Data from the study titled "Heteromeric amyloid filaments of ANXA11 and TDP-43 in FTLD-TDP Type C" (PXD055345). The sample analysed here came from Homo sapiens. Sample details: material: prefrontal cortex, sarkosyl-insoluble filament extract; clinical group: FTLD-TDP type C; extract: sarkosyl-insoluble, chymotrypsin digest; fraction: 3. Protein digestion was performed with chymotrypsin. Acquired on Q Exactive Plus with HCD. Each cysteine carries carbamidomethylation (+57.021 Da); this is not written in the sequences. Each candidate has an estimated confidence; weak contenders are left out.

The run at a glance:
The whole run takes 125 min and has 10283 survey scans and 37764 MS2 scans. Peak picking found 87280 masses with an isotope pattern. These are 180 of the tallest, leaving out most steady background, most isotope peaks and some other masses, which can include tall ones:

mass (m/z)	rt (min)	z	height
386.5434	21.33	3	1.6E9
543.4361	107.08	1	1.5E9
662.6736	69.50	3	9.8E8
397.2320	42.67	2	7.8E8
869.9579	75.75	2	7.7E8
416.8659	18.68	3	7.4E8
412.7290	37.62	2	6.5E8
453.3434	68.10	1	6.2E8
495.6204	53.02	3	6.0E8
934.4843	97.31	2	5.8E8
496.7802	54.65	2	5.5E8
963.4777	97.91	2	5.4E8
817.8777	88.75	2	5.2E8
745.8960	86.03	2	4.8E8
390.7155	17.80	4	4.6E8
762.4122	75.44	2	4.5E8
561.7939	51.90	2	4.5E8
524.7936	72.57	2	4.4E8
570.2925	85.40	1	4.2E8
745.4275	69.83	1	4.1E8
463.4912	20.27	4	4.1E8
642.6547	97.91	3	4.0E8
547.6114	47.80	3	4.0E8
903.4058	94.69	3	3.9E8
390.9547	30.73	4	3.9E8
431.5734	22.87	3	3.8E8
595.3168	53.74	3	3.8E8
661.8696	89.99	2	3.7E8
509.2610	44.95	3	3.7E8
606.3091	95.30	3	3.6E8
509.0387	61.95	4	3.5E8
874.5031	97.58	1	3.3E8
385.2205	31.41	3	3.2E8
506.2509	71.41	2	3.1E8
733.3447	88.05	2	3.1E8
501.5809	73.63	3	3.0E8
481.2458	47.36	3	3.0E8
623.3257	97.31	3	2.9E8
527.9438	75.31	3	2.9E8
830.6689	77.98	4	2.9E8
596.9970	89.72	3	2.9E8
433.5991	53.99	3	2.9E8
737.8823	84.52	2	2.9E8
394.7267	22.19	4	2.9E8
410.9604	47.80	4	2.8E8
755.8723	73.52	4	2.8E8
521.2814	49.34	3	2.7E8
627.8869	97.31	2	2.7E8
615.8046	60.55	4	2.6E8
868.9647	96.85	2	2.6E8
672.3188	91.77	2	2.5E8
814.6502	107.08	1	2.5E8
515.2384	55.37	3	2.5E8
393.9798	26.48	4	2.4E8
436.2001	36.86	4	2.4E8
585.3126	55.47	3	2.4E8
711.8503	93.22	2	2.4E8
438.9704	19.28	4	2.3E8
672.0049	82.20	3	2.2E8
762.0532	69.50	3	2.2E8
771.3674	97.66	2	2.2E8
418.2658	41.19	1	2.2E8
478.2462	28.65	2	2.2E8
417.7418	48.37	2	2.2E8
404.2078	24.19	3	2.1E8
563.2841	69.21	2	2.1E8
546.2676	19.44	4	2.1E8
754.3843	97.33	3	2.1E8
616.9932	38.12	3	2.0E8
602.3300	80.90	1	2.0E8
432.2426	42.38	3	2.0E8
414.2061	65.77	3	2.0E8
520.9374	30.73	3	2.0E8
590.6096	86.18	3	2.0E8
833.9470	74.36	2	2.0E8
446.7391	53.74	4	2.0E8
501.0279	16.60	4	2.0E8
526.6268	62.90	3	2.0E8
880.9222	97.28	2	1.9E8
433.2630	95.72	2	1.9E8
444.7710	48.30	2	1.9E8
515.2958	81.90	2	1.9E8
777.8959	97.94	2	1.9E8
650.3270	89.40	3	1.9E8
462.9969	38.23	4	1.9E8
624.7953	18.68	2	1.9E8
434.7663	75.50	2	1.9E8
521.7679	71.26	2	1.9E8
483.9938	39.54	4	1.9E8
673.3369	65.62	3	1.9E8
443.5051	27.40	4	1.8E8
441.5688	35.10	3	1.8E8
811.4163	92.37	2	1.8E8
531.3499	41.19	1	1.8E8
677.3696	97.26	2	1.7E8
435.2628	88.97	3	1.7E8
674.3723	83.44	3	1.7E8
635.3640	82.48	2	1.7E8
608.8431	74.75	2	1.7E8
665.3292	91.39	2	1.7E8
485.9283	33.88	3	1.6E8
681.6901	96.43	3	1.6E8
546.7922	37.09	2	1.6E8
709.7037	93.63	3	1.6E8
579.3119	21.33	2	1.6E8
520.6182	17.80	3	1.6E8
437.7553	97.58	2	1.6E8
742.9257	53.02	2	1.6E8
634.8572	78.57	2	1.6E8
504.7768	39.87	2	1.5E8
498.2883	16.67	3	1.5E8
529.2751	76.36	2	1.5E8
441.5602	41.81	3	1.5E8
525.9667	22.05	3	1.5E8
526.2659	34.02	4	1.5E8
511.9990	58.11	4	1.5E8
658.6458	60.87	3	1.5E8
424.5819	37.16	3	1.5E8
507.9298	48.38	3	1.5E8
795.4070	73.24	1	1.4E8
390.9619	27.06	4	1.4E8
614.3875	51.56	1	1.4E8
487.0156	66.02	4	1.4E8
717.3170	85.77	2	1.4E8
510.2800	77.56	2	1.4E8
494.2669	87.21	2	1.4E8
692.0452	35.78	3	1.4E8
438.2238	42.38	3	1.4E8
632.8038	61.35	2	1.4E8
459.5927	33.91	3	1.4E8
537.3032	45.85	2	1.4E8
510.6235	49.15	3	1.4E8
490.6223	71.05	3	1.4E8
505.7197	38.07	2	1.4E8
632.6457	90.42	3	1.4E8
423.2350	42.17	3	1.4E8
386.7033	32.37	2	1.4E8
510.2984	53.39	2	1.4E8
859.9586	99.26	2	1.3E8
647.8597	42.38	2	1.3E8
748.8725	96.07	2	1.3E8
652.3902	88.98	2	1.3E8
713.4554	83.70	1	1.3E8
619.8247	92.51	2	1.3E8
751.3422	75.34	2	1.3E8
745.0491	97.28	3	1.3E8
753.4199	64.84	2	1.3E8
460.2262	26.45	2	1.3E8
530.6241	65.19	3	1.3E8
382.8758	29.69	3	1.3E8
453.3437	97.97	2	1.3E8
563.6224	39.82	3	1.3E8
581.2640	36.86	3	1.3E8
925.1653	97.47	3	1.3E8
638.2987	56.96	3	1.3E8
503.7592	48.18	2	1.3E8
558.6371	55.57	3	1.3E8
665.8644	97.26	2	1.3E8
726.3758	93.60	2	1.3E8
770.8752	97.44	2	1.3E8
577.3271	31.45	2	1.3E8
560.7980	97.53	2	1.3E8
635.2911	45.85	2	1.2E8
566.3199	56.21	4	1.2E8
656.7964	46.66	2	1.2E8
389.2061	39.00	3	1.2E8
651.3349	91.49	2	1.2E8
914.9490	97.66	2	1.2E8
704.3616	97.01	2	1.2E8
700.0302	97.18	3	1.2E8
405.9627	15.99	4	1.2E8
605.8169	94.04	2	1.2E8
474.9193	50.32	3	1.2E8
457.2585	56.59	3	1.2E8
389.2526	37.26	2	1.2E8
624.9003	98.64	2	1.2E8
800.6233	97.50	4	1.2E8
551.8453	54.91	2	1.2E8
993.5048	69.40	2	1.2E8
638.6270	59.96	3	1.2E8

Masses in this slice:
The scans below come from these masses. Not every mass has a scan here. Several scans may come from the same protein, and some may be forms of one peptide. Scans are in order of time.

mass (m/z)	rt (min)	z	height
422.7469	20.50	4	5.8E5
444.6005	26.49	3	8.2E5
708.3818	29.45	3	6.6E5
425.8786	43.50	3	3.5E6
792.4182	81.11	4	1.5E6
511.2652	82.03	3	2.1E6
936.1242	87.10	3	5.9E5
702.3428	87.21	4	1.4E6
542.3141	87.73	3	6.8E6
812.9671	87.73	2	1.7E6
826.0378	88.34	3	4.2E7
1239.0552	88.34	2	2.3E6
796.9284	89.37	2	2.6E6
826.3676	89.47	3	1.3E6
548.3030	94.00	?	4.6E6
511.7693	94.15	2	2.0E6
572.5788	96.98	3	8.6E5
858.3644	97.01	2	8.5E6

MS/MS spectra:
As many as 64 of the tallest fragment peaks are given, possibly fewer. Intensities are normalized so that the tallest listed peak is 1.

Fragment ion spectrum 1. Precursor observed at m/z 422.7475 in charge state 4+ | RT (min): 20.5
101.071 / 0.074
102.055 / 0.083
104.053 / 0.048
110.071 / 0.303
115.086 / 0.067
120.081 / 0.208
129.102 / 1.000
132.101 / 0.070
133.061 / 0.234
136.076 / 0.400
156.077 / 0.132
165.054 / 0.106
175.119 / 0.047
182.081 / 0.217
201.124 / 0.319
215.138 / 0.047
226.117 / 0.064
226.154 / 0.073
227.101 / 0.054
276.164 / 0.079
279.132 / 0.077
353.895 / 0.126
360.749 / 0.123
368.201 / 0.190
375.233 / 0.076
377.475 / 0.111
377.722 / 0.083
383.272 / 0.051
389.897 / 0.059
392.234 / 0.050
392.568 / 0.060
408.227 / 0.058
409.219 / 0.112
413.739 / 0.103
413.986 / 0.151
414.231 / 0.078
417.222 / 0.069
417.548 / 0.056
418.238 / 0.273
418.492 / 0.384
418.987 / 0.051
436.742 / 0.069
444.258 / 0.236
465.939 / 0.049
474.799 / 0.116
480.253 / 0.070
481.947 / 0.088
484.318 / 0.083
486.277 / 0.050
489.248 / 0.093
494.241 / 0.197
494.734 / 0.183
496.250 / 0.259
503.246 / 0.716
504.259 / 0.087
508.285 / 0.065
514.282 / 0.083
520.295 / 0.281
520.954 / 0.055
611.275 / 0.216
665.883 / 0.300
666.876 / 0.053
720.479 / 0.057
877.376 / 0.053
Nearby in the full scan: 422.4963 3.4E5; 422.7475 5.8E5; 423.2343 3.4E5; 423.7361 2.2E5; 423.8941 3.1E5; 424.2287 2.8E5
Fragment ions:
immonium Y	136.076
precursor-NH3^4+ 13C	418.492
y_11^2+	665.883
y_13^3+	520.295
precursor-NH3^4+	418.238
y_4	496.250
y_11^3+	444.258
y_1	182.081
y_5	611.275
b_8^2+	474.799
y_3	409.219
y_12^3+	481.947
b_2-H2O	226.117
b_2-NH3	227.101
Plausible peptides:
1. KDLPKRIPKDSARY selected as M+1 (prob. 0.99)
From: Twinfilin-1 (TWF1, Q12792)

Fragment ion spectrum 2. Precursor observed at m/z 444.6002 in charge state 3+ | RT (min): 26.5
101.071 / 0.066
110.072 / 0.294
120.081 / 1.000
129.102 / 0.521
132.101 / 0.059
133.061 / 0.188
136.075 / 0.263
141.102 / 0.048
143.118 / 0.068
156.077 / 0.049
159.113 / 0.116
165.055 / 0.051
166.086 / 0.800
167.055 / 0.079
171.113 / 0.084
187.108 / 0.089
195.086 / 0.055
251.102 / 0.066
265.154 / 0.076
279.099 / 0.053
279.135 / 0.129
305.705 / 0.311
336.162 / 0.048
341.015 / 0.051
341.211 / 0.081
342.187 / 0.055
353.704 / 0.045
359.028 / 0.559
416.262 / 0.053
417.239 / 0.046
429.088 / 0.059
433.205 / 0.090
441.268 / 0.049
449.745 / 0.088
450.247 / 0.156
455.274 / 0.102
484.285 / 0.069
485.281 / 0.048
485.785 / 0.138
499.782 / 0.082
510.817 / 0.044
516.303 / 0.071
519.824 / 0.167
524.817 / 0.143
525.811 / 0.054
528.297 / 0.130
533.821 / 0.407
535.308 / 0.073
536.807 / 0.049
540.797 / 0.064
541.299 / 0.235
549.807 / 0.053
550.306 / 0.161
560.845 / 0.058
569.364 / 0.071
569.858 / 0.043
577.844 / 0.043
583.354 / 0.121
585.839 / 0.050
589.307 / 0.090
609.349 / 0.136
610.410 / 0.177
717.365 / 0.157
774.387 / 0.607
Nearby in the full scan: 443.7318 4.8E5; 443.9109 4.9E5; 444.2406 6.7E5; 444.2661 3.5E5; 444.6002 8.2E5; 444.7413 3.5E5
Fragment ions:
immonium F	120.081
y_1	166.086
b_10^2+	533.821
immonium H	110.072
b_10-H2O^2+	524.817
b_11^2+	583.354
y_2	265.154
b_9^2+	484.285
Plausible peptides:
1. KGHTKKVTSVVF selected as M+1 (prob. 0.80)
2. something else (prob. 0.20)
From: Pre-mRNA-processing factor 19 (PRPF19, Q9UMS4), if the peptide is right

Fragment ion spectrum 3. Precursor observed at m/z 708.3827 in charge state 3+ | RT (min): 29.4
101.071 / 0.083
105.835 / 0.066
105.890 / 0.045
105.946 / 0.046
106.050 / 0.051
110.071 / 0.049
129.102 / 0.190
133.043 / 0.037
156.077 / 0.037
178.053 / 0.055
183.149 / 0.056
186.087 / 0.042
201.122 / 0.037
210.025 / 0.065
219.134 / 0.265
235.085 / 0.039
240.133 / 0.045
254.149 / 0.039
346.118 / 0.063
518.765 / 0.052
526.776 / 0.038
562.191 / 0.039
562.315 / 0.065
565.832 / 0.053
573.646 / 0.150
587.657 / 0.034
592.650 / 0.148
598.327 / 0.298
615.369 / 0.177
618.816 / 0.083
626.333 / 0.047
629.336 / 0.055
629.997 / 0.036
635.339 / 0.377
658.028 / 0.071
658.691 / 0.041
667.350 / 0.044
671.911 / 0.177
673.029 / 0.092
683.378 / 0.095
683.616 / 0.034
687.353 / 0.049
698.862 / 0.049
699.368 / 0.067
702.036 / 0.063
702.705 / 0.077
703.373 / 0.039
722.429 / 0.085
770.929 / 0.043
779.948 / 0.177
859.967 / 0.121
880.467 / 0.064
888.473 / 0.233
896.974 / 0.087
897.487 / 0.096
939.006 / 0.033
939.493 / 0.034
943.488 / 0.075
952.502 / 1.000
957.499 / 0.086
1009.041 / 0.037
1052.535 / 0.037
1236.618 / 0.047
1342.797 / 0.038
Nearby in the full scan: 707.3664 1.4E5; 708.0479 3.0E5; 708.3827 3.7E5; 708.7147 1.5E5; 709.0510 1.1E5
Fragment ions:
b_18^2+	952.502
y_2	219.134
b_17^2+	888.473
b_12^2+	615.369
b_13^2+	671.911
b_15^2+	779.948
b_16^2+	859.967
b_14^2+	722.429
immonium Q	101.071
b_18-H2O^2+	943.488
int(CGQ)	346.118
precursor-H2O^3+	702.036
b_11^2+	565.832
y_1	106.050
int(GQ)	186.087
immonium C(cam)	133.043
b_19^2+	1009.041
y_2-H2O	201.122
Plausible peptides:
1. GSKSGRTSKKIVITDCGQLS selected as M+1 (prob. 0.90)
From: Peptidyl-prolyl cis-trans isomerase F, mitochondrial (PPIF, P30405)

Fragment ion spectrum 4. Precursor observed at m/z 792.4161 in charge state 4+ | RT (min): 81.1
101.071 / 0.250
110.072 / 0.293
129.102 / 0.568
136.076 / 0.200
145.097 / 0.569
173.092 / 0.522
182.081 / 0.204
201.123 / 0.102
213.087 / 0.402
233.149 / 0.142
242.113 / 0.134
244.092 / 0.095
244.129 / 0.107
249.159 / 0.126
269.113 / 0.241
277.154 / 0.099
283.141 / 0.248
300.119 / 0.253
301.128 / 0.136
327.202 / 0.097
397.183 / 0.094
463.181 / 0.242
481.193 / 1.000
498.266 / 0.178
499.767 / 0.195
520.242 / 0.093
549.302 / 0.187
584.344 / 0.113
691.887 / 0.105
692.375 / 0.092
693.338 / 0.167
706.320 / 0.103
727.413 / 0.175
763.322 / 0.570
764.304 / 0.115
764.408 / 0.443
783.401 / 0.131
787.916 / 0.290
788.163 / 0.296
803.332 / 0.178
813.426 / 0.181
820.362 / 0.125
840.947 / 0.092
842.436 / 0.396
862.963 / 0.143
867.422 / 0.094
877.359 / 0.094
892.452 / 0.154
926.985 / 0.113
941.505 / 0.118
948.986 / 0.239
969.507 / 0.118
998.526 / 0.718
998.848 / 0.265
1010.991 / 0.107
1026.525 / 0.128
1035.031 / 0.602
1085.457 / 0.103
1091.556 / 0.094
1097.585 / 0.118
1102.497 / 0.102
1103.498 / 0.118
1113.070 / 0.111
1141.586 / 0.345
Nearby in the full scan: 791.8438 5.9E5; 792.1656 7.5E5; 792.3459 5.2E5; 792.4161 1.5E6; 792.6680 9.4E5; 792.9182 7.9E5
Fragment ions:
y_9	998.526
b_18^2+	1035.031
a_2	145.097
b_2	173.092
y_7	842.436
b_10	1141.586
precursor-NH3^4+ 13C	788.163
immonium H	110.072
precursor-NH3^4+	787.916
immonium Q	101.071
y_17^2+	948.986
y_9^2+	499.767
y_10^2+	549.302
b_14^2+	813.426
y_4	498.266
y_6	727.413
y_16^2+	892.452
b_15^2+	862.963
y_2	233.149
b_18-NH3^2+	1026.525
y_10	1097.585
y_8	941.505
b_16^2+	926.985
b_20^2+	1113.070
b_3	244.129
b_12^2+	691.887
int(NE)	244.092
Plausible peptides:
1. TAAEEELRQIKINEVQTDVGVDTKHQTL selected as M+1 (prob. 0.99)
From: Twinfilin-1 (TWF1, Q12792)

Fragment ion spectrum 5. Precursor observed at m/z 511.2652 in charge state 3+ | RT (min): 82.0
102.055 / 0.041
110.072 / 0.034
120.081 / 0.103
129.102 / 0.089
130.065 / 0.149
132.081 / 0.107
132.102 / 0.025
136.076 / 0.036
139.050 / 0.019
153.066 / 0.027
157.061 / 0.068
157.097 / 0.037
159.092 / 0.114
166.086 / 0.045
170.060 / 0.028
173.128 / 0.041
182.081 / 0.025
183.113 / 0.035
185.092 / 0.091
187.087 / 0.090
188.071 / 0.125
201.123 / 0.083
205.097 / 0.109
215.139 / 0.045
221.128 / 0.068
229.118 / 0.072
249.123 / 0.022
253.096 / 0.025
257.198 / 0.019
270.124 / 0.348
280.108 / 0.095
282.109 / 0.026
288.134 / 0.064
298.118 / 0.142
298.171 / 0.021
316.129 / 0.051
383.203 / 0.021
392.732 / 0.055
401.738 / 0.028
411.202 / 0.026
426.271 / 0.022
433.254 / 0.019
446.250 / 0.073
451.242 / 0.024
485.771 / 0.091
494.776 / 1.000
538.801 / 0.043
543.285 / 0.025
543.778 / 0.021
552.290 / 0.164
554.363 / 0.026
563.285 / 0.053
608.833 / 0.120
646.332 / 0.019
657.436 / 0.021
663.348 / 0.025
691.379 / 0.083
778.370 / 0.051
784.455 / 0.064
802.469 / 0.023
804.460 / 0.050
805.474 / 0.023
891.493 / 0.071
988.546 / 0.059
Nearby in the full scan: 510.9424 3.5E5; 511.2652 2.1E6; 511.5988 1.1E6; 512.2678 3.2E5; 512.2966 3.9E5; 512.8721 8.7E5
Fragment ions:
y_8^2+	494.776
y_9^2+	552.290
b_2-H2O	298.118
y_10^2+	608.833
immonium W	159.092
y_1	205.097
int(PS)	185.092
y_8-H2O^2+	485.771
y_1-H2O	187.087
int(SI)	201.123
y_5	691.379
y_7^2+	446.250
int(LD)	229.118
y_7	891.493
a_2	288.134
y_8	988.546
y_4	563.285
b_2	316.129
y_6	804.460
a_1	102.055
int(SI-CO)	173.128
int(PS-CO)	157.097
int(SI-H2O)	183.113
b_3-H2O	411.202
int(PSIKK)	554.363
y_9-H2O^2+	543.285
int(PSIK)	426.271
y_9-NH3^2+	543.778
int(KK)	257.198
Plausible peptides:
1. EWLDPSIKKTEW (prob. 0.99)
From: Cell division cycle 5-like protein (CDC5L, Q99459)

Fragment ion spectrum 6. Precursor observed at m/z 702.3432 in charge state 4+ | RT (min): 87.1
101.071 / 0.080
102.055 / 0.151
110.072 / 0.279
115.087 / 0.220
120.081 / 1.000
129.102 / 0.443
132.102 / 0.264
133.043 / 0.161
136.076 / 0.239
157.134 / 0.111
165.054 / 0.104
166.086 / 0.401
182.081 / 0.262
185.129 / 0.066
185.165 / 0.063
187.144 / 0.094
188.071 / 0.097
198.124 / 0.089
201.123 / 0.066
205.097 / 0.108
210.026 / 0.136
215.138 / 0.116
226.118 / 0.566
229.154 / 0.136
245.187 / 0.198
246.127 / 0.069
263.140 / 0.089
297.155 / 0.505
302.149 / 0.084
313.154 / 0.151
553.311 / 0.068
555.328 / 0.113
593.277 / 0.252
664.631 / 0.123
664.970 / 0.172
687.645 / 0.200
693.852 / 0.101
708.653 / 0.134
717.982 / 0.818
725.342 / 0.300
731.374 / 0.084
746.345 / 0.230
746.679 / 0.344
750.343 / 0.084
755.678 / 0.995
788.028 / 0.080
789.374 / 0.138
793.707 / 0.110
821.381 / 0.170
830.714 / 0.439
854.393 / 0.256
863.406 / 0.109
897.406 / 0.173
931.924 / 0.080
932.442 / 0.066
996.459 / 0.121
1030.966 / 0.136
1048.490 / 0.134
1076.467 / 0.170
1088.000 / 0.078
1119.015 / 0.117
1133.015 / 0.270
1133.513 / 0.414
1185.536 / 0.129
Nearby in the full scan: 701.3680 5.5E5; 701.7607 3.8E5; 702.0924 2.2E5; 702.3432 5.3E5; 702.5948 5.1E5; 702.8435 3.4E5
Fragment ions:
immonium F	120.081
b_19^3+	755.678
b_18^3+	717.982
int(PQ)	226.118
int(PQA)	297.155
b_21^3+	830.714
b_19^2+ 13C	1133.513
immonium H	110.072
b_19^2+	1133.015
y_1	132.102
b_22^3+	854.393
b_10^2+	593.277
y_2	245.187
b_17^3+ 13C	664.970
b_18^2+	1076.467
immonium C(cam)	133.043
immonium E	102.055
b_9	1048.490
b_10	1185.536
b_17^3+	664.631
b_17^2+	996.459
b_5	555.328
int(AI-CO)	157.134
b_15^2+	863.406
int(GF)	205.097
int(PQ-CO)	198.124
b_16^2+	931.924
immonium Q	101.071
b_20^3+	788.028
int(AI)	185.129
Plausible peptides:
1. RAIVDCGFEHPSEVQHECIPQAIL selected as M+1 (prob. 0.99)
From: ATP-dependent RNA helicase DDX39A (DDX39A, O00148) (or a close relative)

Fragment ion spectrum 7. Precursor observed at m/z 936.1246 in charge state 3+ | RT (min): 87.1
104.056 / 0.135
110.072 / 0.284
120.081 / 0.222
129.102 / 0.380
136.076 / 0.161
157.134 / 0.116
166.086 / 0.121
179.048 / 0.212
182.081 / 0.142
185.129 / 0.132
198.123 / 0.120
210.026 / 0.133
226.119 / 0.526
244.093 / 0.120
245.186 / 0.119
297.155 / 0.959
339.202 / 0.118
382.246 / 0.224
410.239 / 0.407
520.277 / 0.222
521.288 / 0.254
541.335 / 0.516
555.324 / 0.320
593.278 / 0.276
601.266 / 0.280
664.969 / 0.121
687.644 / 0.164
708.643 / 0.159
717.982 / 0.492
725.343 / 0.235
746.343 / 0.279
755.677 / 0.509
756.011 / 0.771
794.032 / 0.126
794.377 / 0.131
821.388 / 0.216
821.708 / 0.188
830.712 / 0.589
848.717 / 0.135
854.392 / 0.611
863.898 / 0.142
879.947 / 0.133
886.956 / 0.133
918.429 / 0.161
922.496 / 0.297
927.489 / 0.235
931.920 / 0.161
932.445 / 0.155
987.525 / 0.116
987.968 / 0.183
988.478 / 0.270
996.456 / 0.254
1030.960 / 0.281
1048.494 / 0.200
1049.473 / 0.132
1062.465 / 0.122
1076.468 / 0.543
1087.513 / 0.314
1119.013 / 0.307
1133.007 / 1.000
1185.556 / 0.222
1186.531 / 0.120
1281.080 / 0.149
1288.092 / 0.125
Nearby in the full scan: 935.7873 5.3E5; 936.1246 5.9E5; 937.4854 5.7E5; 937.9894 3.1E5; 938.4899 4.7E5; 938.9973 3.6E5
Fragment ions:
b_19^2+	1133.007
int(PQA)	297.155
b_15-H2O^2+	854.392
b_18^2+	1076.468
y_5	541.335
int(IPQA)	410.239
b_5	555.324
immonium H	110.072
b_10^2+	593.278
b_17^2+	996.456
immonium F	120.081
b_10	1185.556
b_9	1048.494
b_16^2+	931.920
b_22^2+	1281.080
y_2	245.186
int(IPQ)	339.202
Plausible peptides:
1. RAIVDCGFEHPSEVQHECIPQAIL selected as M+1 (prob. 0.90)
From: ATP-dependent RNA helicase DDX39A (DDX39A, O00148) (or a close relative)

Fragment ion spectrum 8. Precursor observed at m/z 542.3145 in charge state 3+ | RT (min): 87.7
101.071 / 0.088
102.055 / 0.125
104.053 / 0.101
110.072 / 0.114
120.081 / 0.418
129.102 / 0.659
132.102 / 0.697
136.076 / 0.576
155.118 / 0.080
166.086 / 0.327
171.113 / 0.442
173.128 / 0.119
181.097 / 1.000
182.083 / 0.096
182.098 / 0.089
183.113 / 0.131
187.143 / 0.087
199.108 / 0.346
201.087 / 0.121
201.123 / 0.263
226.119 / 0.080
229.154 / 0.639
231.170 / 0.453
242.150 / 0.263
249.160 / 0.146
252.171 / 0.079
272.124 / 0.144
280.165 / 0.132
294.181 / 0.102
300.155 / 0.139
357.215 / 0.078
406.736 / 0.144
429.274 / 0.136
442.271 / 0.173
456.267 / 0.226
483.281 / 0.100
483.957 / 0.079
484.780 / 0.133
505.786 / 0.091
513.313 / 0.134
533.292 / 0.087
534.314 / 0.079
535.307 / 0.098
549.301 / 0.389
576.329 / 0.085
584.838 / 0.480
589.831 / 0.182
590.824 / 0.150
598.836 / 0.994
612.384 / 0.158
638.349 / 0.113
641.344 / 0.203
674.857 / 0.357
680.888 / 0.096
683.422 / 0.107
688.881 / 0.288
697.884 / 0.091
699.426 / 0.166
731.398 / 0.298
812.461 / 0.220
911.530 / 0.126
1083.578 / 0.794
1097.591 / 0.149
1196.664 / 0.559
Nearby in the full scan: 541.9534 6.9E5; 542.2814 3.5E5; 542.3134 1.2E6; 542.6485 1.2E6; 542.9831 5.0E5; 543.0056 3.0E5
Fragment ions:
b_11^2+	598.836
b_10	1083.578
y_1	132.102
b_11	1196.664
y_2	231.170
b_13-H2O^2+	688.881
b_8^2+	456.267
b_7	812.461
b_11-H2O^2+	589.831
b_5	612.384
int(VGD)	272.124
b_7^2+	406.736
int(VAE)	300.155
y_4	429.274
b_4	513.313
b_9^2+	484.780
b_8	911.530
immonium E	102.055
b_6	683.422
b_13^2+	697.884
b_10-H2O^2+	533.292
int(EKV)	357.215
Plausible peptides:
1. REKVVAEVGDIPTVL (prob. 0.99)
From: Ras-related protein Rab-23 (RAB23, Q9ULC3)

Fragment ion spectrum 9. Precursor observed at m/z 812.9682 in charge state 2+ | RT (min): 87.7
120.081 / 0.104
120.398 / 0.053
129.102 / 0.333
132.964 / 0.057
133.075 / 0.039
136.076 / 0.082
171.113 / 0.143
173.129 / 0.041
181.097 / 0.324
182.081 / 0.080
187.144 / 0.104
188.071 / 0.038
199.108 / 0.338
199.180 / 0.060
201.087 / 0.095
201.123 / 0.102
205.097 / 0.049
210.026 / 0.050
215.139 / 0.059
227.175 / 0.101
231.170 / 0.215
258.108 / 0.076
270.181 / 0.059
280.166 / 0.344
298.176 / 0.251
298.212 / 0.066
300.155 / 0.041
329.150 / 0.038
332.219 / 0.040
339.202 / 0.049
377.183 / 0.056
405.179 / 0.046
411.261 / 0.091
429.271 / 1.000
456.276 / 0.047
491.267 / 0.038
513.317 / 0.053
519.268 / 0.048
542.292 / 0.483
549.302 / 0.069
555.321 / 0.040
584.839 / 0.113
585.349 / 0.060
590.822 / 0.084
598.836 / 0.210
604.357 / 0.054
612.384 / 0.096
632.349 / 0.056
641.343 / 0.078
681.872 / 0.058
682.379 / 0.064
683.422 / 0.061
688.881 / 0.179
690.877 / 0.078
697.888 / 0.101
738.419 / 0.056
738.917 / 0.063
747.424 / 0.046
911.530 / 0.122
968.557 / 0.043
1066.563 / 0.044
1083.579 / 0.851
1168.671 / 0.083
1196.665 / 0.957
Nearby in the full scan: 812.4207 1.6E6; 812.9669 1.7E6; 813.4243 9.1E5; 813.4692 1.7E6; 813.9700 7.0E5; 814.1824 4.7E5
Same neutral mass as scan 8, at another charge and at about the same time. Shared peaks include that scan's b_8, b_8^2+, b_10, b_11, b_11^2+, b_13^2+, y_2 and y_4.
Fragment ions:
y_4	429.271
b_11	1196.665
b_10	1083.579
b_10^2+	542.292
int(PTV-H2O)	280.166
int(PT)	199.108
int(PT-H2O)	181.097
int(PTV)	298.176
y_2	231.170
b_11^2+	598.836
b_13-H2O^2+	688.881
int(VA)	171.113
b_8	911.530
int(TV)	201.123
b_13^2+	697.888
b_5	612.384
int(AE)	201.087
y_4-H2O	411.261
a_11	1168.671
b_14-NH3^2+	738.917
b_6	683.422
int(VVA)	270.181
b_14-H2O^2+	738.419
b_4	513.317
b_8^2+	456.276
b_14^2+	747.424
b_10-NH3	1066.563
b_9	968.557
int(TV-CO)	173.129
int(VAE)	300.155
y_3	332.219
Plausible peptides:
1. REKVVAEVGDIPTVL (prob. 0.99)
From: Ras-related protein Rab-23 (RAB23, Q9ULC3)

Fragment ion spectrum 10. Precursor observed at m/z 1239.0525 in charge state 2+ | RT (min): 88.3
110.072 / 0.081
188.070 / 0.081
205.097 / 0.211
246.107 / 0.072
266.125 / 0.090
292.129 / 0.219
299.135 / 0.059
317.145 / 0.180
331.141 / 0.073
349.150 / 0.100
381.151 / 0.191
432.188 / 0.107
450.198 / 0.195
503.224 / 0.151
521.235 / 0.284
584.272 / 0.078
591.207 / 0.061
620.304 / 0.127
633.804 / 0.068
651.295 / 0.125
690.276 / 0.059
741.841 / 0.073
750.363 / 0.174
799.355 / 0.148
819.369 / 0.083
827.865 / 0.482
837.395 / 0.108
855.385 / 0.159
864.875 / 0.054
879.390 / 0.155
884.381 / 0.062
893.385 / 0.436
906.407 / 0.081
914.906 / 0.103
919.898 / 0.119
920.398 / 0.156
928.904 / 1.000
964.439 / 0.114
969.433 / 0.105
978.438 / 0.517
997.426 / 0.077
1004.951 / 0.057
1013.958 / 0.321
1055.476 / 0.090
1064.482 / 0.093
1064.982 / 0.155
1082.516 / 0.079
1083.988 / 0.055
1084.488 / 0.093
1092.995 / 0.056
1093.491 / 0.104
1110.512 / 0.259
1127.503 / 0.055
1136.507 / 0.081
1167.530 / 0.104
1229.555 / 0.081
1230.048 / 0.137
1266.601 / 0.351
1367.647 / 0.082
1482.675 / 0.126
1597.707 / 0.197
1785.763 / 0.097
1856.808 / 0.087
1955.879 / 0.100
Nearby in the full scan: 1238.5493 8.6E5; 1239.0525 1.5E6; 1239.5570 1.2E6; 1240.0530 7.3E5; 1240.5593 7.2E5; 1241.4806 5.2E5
Fragment ions:
b_18^2+	928.904
b_19^2+	978.438
b_16^2+	827.865
b_17^2+	893.385
b_12	1266.601
b_20^2+	1013.958
y_5	521.235
b_10	1110.512
y_2	292.129
y_1	205.097
b_15	1597.707
y_4	450.198
b_4	381.151
int(ATGS)	317.145
b_7	750.363
b_18-NH3^2+	920.398
b_21^2+ 13C	1064.982
y_5-H2O	503.224
b_15^2+	799.355
precursor-NH3^2+	1230.048
y_6	620.304
b_14	1482.675
b_6	651.295
b_18-H2O^2+	919.898
b_8	837.395
y_4-H2O	432.188
b_19-H2O^2+	969.433
b_11	1167.530
b_10-NH3	1093.491
b_19	1955.879
y_3	349.150
b_17	1785.763
b_22-NH3^2+	1084.488
b_21^2+	1064.482
b_21-H2O^2+	1055.476
b_3	266.125
b_18	1856.808
b_13	1367.647
immonium H	110.072
precursor-H2O^2+	1229.555
b_23^2+	1136.507
a_10	1082.516
b_9	997.426
y_3-H2O	331.141
b_14^2+	741.841
int(TGS)	246.107
b_12^2+	633.804
b_17-H2O^2+	884.381
b_20-H2O^2+	1004.951
b_22^2+	1092.995
b_22-H2O^2+	1083.988
b_23-H2O^2+	1127.503
Plausible peptides:
1. AGHDNRVSCLGVTDDGMAVATGSW selected as M+1 (prob. 0.99)
From: Guanine nucleotide-binding protein G(I)/G(S)/G(T) subunit beta-1 (GNB1, P62873) (or a close relative)

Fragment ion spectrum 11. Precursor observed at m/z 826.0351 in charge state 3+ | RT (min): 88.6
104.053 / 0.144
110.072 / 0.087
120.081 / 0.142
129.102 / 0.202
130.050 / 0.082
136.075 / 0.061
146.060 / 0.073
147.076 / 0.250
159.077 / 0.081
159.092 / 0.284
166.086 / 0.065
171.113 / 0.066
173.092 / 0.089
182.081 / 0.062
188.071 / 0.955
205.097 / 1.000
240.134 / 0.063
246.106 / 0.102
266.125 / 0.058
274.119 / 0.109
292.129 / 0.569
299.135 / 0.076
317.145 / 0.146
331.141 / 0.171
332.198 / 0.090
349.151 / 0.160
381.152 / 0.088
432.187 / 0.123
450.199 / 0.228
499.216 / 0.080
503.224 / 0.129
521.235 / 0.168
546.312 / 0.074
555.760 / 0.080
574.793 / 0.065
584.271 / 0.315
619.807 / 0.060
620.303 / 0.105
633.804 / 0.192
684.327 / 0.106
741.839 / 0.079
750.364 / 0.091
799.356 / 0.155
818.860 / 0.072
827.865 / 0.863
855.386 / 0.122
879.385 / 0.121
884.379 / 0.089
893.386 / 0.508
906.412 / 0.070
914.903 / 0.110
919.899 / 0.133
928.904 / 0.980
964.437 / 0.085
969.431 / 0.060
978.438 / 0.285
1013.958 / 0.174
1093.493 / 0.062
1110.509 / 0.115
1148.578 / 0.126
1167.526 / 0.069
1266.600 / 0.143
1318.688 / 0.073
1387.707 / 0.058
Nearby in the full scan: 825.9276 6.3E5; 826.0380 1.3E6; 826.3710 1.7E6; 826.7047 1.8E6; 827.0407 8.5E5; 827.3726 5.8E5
Fragment ions:
y_1	205.097
b_18^2+	928.904
b_16^2+	827.865
y_2	292.129
b_17^2+	893.386
b_11^2+	584.271
b_19^2+	978.438
immonium W	159.092
y_4	450.199
b_12^2+	633.804
b_20^2+	1013.958
y_3-H2O	331.141
y_5	521.235
y_3	349.151
b_15^2+	799.356
b_6-H2O^2+	317.145
immonium M	104.053
b_12	1266.600
b_18-H2O^2+	919.899
y_5-H2O	503.224
y_4-H2O	432.187
b_10	1110.509
y_2-H2O	274.119
b_13^2+	684.327
y_6	620.303
b_7	750.364
int(AT)	173.092
b_17-H2O^2+	884.379
b_4	381.152
immonium H	110.072
int(TG)	159.077
b_9^2+	499.216
b_10^2+	555.760
b_14^2+	741.839
b_16-H2O^2+	818.860
b_11	1167.526
int(LG)	171.113
b_10-NH3	1093.493
b_19-H2O^2+	969.431
b_3	266.125
Plausible peptides:
1. AGHDNRVSCLGVTDDGMAVATGSW (prob. 0.99)
From: Guanine nucleotide-binding protein G(I)/G(S)/G(T) subunit beta-1 (GNB1, P62873) (or a close relative)

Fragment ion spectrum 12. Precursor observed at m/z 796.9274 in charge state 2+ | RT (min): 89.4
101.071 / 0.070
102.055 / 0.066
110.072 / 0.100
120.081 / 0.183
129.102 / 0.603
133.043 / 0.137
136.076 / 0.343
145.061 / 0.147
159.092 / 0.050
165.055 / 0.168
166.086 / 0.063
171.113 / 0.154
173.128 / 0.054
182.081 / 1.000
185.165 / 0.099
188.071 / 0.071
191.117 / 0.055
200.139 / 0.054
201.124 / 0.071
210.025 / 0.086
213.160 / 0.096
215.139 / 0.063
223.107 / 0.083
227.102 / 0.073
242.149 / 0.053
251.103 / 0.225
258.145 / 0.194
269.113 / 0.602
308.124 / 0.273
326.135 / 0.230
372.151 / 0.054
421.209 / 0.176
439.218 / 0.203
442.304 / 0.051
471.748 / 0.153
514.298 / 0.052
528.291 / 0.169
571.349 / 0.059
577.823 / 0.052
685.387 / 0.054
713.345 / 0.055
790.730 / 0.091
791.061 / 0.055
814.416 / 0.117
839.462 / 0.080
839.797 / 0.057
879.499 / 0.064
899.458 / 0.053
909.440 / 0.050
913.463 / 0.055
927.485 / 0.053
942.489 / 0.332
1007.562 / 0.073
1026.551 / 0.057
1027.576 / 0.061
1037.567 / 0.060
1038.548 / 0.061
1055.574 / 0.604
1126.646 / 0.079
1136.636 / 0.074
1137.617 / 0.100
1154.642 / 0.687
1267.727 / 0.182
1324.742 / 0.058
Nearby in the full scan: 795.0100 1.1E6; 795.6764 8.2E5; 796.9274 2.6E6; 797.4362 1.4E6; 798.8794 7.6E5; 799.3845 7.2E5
Fragment ions:
y_1	182.081
b_10	1154.642
b_9	1055.574
y_2	269.113
immonium Y	136.076
b_8	942.489
y_3-H2O	308.124
y_3	326.135
y_2-H2O	251.103
y_4	439.218
int(IGS)	258.145
b_11	1267.727
y_4-H2O	421.209
b_9^2+	528.291
int(IG)	171.113
b_8^2+	471.748
int(GS)	145.061
b_10-NH3	1137.617
int(LV-CO)	185.165
int(LV)	213.160
a_10	1126.646
b_10-H2O	1136.636
int(IS)	201.124
immonium Q	101.071
immonium E	102.055
a_9	1027.576
b_9-NH3	1038.548
b_9-H2O	1037.567
b_5	571.349
b_12	1324.742
b_6	685.387
int(IS-CO)	173.128
int(NEQ)	372.151
int(QL)	242.149
b_10^2+	577.823
b_4	442.304
Plausible peptides:
1. KISIENEQLVIGSY (prob. 0.99)
From: Twinfilin-1 (TWF1, Q12792)

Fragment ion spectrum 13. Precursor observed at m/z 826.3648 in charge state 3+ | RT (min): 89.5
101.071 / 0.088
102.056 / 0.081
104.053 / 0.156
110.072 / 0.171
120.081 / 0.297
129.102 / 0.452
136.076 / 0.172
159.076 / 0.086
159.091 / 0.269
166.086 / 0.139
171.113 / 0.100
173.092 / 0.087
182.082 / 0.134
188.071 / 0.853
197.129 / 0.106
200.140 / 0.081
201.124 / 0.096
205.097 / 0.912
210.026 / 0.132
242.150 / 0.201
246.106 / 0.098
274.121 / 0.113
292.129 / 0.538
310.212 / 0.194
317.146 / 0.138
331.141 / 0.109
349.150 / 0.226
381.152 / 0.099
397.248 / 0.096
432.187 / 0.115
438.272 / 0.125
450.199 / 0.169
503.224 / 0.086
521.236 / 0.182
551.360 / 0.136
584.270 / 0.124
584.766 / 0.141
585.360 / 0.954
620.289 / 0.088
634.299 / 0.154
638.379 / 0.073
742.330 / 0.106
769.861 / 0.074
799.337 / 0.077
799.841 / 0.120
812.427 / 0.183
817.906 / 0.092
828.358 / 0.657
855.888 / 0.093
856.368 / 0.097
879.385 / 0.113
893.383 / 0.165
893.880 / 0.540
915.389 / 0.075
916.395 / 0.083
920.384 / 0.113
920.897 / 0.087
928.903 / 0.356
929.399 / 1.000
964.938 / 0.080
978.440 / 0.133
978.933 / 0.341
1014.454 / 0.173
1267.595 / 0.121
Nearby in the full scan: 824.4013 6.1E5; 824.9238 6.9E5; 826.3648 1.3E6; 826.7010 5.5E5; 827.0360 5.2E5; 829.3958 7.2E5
Against scan 11, the neutral mass is about 0.99 Da heavier. Shared peaks include that scan's b_4, y_1, y_2, y_3, y_4 and y_5. Shifted by that mass, divided by the ion's charge: that scan's b_11^2+ to 584.766, b_12 to 1267.595, b_12^2+ to 634.299, b_14^2+ to 742.330, b_15^2+ to 799.841.
Fragment ions:
b_18^2+	929.399
y_1	205.097
b_16^2+	828.358
b_17^2+	893.880
y_2	292.129
b_19^2+	978.933
immonium W	159.091
y_3	349.150
int(AVA)	242.150
y_5	521.236
b_20^2+	1014.454
immonium H	110.072
y_4	450.199
immonium M	104.053
b_12^2+	634.299
b_11^2+	584.766
int(ATGS)	317.146
b_12	1267.595
b_15^2+	799.841
y_4-H2O	432.187
y_2-H2O	274.121
b_18-H2O^2+	920.384
y_3-H2O	331.141
b_14^2+	742.330
int(LG)	171.113
b_4	381.152
int(TGS)	246.106
int(VT)	201.124
a_2	101.071
int(AT)	173.092
b_18-NH3^2+	920.897
y_5-H2O	503.224
int(TG)	159.076
Plausible peptides:
1. AGHDN(deam)RVSCLGVTDDGMAVATGSW (prob. 0.85)
2. something else (prob. 0.15)
From: Guanine nucleotide-binding protein G(I)/G(S)/G(T) subunit beta-1 (GNB1, P62873) (or a close relative)

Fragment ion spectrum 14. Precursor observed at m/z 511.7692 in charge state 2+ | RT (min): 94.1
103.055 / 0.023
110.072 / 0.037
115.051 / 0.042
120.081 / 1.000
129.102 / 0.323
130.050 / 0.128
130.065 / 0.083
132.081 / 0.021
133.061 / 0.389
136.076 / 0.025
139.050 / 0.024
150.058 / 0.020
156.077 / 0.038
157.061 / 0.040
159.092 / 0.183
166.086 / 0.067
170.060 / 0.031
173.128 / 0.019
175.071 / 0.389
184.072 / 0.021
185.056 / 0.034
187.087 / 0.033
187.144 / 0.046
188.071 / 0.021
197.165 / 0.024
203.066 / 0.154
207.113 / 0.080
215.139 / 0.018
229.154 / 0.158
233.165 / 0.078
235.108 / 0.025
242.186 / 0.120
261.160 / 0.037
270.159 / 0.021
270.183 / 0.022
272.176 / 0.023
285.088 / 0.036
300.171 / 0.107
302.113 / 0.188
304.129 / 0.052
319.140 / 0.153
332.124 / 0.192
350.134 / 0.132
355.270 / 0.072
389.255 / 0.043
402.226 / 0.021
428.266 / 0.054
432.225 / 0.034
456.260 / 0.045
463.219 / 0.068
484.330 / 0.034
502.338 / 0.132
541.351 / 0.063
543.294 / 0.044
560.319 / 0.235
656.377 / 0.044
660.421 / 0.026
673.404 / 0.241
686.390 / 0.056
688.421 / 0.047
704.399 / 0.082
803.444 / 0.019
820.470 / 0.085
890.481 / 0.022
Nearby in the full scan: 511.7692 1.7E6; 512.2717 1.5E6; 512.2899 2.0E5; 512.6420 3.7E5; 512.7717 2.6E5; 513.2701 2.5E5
Fragment ions:
immonium F	120.081
y_1	133.061
a_2	175.071
y_5	673.404
y_4	560.319
b_3-H2O	332.124
y_2-NH3	302.113
immonium W	159.092
b_2	203.066
y_2	319.140
int(FLKI)	502.338
b_3	350.134
int(LK)	242.186
int(IW)	300.171
y_6	820.470
b_6	704.399
int(SF-CO)	207.113
int(FL-CO)	233.165
int(LKI)	355.270
b_4	463.219
int(LKIW)	541.351
b_6-H2O	686.390
int(KIW)	428.266
y_4-NH3	543.294
y_5-NH3	656.377
int(FLK)	389.255
y_1-H2O	115.051
int(FL)	261.160
b_2-H2O	185.056
y_3	432.225
int(SF)	235.108
int(IW-CO)	272.176
b_7	890.481
y_6-NH3^2+	402.226
y_6-NH3	803.444
Plausible peptides:
1. DSFLKIWN (prob. 0.99)
From: Guanine nucleotide-binding protein G(I)/G(S)/G(T) subunit beta-1 (GNB1, P62873) (or a close relative)

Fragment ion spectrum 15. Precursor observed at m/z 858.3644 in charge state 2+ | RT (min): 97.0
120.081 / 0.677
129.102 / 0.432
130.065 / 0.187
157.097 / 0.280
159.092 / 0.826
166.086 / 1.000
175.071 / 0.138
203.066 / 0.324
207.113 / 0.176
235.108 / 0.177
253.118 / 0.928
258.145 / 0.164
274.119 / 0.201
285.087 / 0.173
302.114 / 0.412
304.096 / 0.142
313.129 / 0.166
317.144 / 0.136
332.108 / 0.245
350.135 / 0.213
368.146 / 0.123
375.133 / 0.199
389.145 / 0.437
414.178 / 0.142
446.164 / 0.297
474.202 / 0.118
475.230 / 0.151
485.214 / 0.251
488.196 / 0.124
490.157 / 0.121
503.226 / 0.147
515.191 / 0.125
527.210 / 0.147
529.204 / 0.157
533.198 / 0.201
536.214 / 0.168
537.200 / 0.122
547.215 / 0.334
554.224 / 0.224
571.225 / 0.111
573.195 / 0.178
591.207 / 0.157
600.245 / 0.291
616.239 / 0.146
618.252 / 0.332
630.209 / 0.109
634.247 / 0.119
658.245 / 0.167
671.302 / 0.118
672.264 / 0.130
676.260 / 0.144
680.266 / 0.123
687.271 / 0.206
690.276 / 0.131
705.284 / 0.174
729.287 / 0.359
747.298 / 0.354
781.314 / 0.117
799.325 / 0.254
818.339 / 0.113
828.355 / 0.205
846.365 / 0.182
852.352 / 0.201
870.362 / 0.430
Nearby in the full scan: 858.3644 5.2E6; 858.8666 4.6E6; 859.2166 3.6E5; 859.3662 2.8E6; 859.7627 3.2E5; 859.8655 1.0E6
Fragment ions:
y_1	166.086
y_2	253.118
immonium W	159.092
immonium F	120.081
int(SWD)	389.145
a_2	129.102
y_8	870.362
int(WD)	302.114
b_8-H2O	729.287
b_8	747.298
int(DS)	203.066
int(GSWD)	446.164
b_2	157.097
y_7	799.325
int(TDD)	332.108
y_4	554.224
y_3-H2O	350.135
b_9-H2O	828.355
int(SW)	274.119
y_8-H2O	852.352
int(DGMA)	375.133
b_9	846.365
y_2-H2O	235.108
y_4-H2O	536.214
b_7-H2O	658.245
b_3	258.145
b_6-H2O	527.210
b_7	676.260
int(DGM)	304.096
int(DS-CO)	175.071
int(ATGS)	317.144
b_5	488.196
y_6-H2O	680.266
y_3	368.146
y_7-H2O	781.314
Plausible peptides:
1. GVTDDGMAVATGSWDSF (prob. 0.99)
From: Guanine nucleotide-binding protein G(I)/G(S)/G(T) subunit beta-1 (GNB1, P62873) (or a close relative)

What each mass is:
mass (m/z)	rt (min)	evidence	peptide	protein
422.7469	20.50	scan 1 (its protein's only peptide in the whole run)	KDLPKRIPKDSARY selected as M+1	TWF1 (rests on one peptide)
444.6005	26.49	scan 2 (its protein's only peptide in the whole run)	KGHTKKVTSVVF selected as M+1 (uncertain)	PRPF19, if the peptide is right (rests on one peptide)
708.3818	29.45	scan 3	GSKSGRTSKKIVITDCGQLS selected as M+1	PPIF
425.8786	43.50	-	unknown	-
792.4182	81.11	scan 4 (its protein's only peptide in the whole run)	TAAEEELRQIKINEVQTDVGVDTKHQTL selected as M+1	TWF1 (rests on one peptide)
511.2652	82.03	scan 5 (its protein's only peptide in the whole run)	EWLDPSIKKTEW	CDC5L (rests on one peptide)
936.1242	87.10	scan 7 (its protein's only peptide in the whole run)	RAIVDCGFEHPSEVQHECIPQAIL selected as M+1	DDX39A (or a close relative) (rests on one peptide)
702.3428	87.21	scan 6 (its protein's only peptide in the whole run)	RAIVDCGFEHPSEVQHECIPQAIL selected as M+1	DDX39A (or a close relative) (rests on one peptide)
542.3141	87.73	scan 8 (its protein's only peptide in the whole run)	REKVVAEVGDIPTVL	RAB23 (rests on one peptide)
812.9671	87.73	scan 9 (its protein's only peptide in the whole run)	REKVVAEVGDIPTVL	RAB23 (rests on one peptide)
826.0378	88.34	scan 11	AGHDNRVSCLGVTDDGMAVATGSW	GNB1 (or a close relative)
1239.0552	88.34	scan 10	AGHDNRVSCLGVTDDGMAVATGSW selected as M+1	GNB1 (or a close relative)
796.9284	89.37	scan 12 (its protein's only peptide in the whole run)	KISIENEQLVIGSY	TWF1 (rests on one peptide)
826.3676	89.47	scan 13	AGHDN(deam)RVSCLGVTDDGMAVATGSW	GNB1 (or a close relative)
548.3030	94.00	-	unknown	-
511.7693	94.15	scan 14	DSFLKIWN	GNB1 (or a close relative)
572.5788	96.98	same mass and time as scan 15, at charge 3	GVTDDGMAVATGSWDSF	GNB1 (or a close relative)
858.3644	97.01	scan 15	GVTDDGMAVATGSWDSF	GNB1 (or a close relative)

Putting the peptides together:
- Scans 1, 4 and 12: 3 peptides of Twinfilin-1 (TWF1, Q12792). These scans cover residues 29-42, 148-175 and 223-236 of its 350 residues.
- Scans 10, 11, 13, 14 and 15: 3 peptides of Guanine nucleotide-binding protein G(I)/G(S)/G(T) subunit beta-1 (GNB1, P62873). These scans cover residues 309-340 of its 340 residues. Each could also come from a close relative.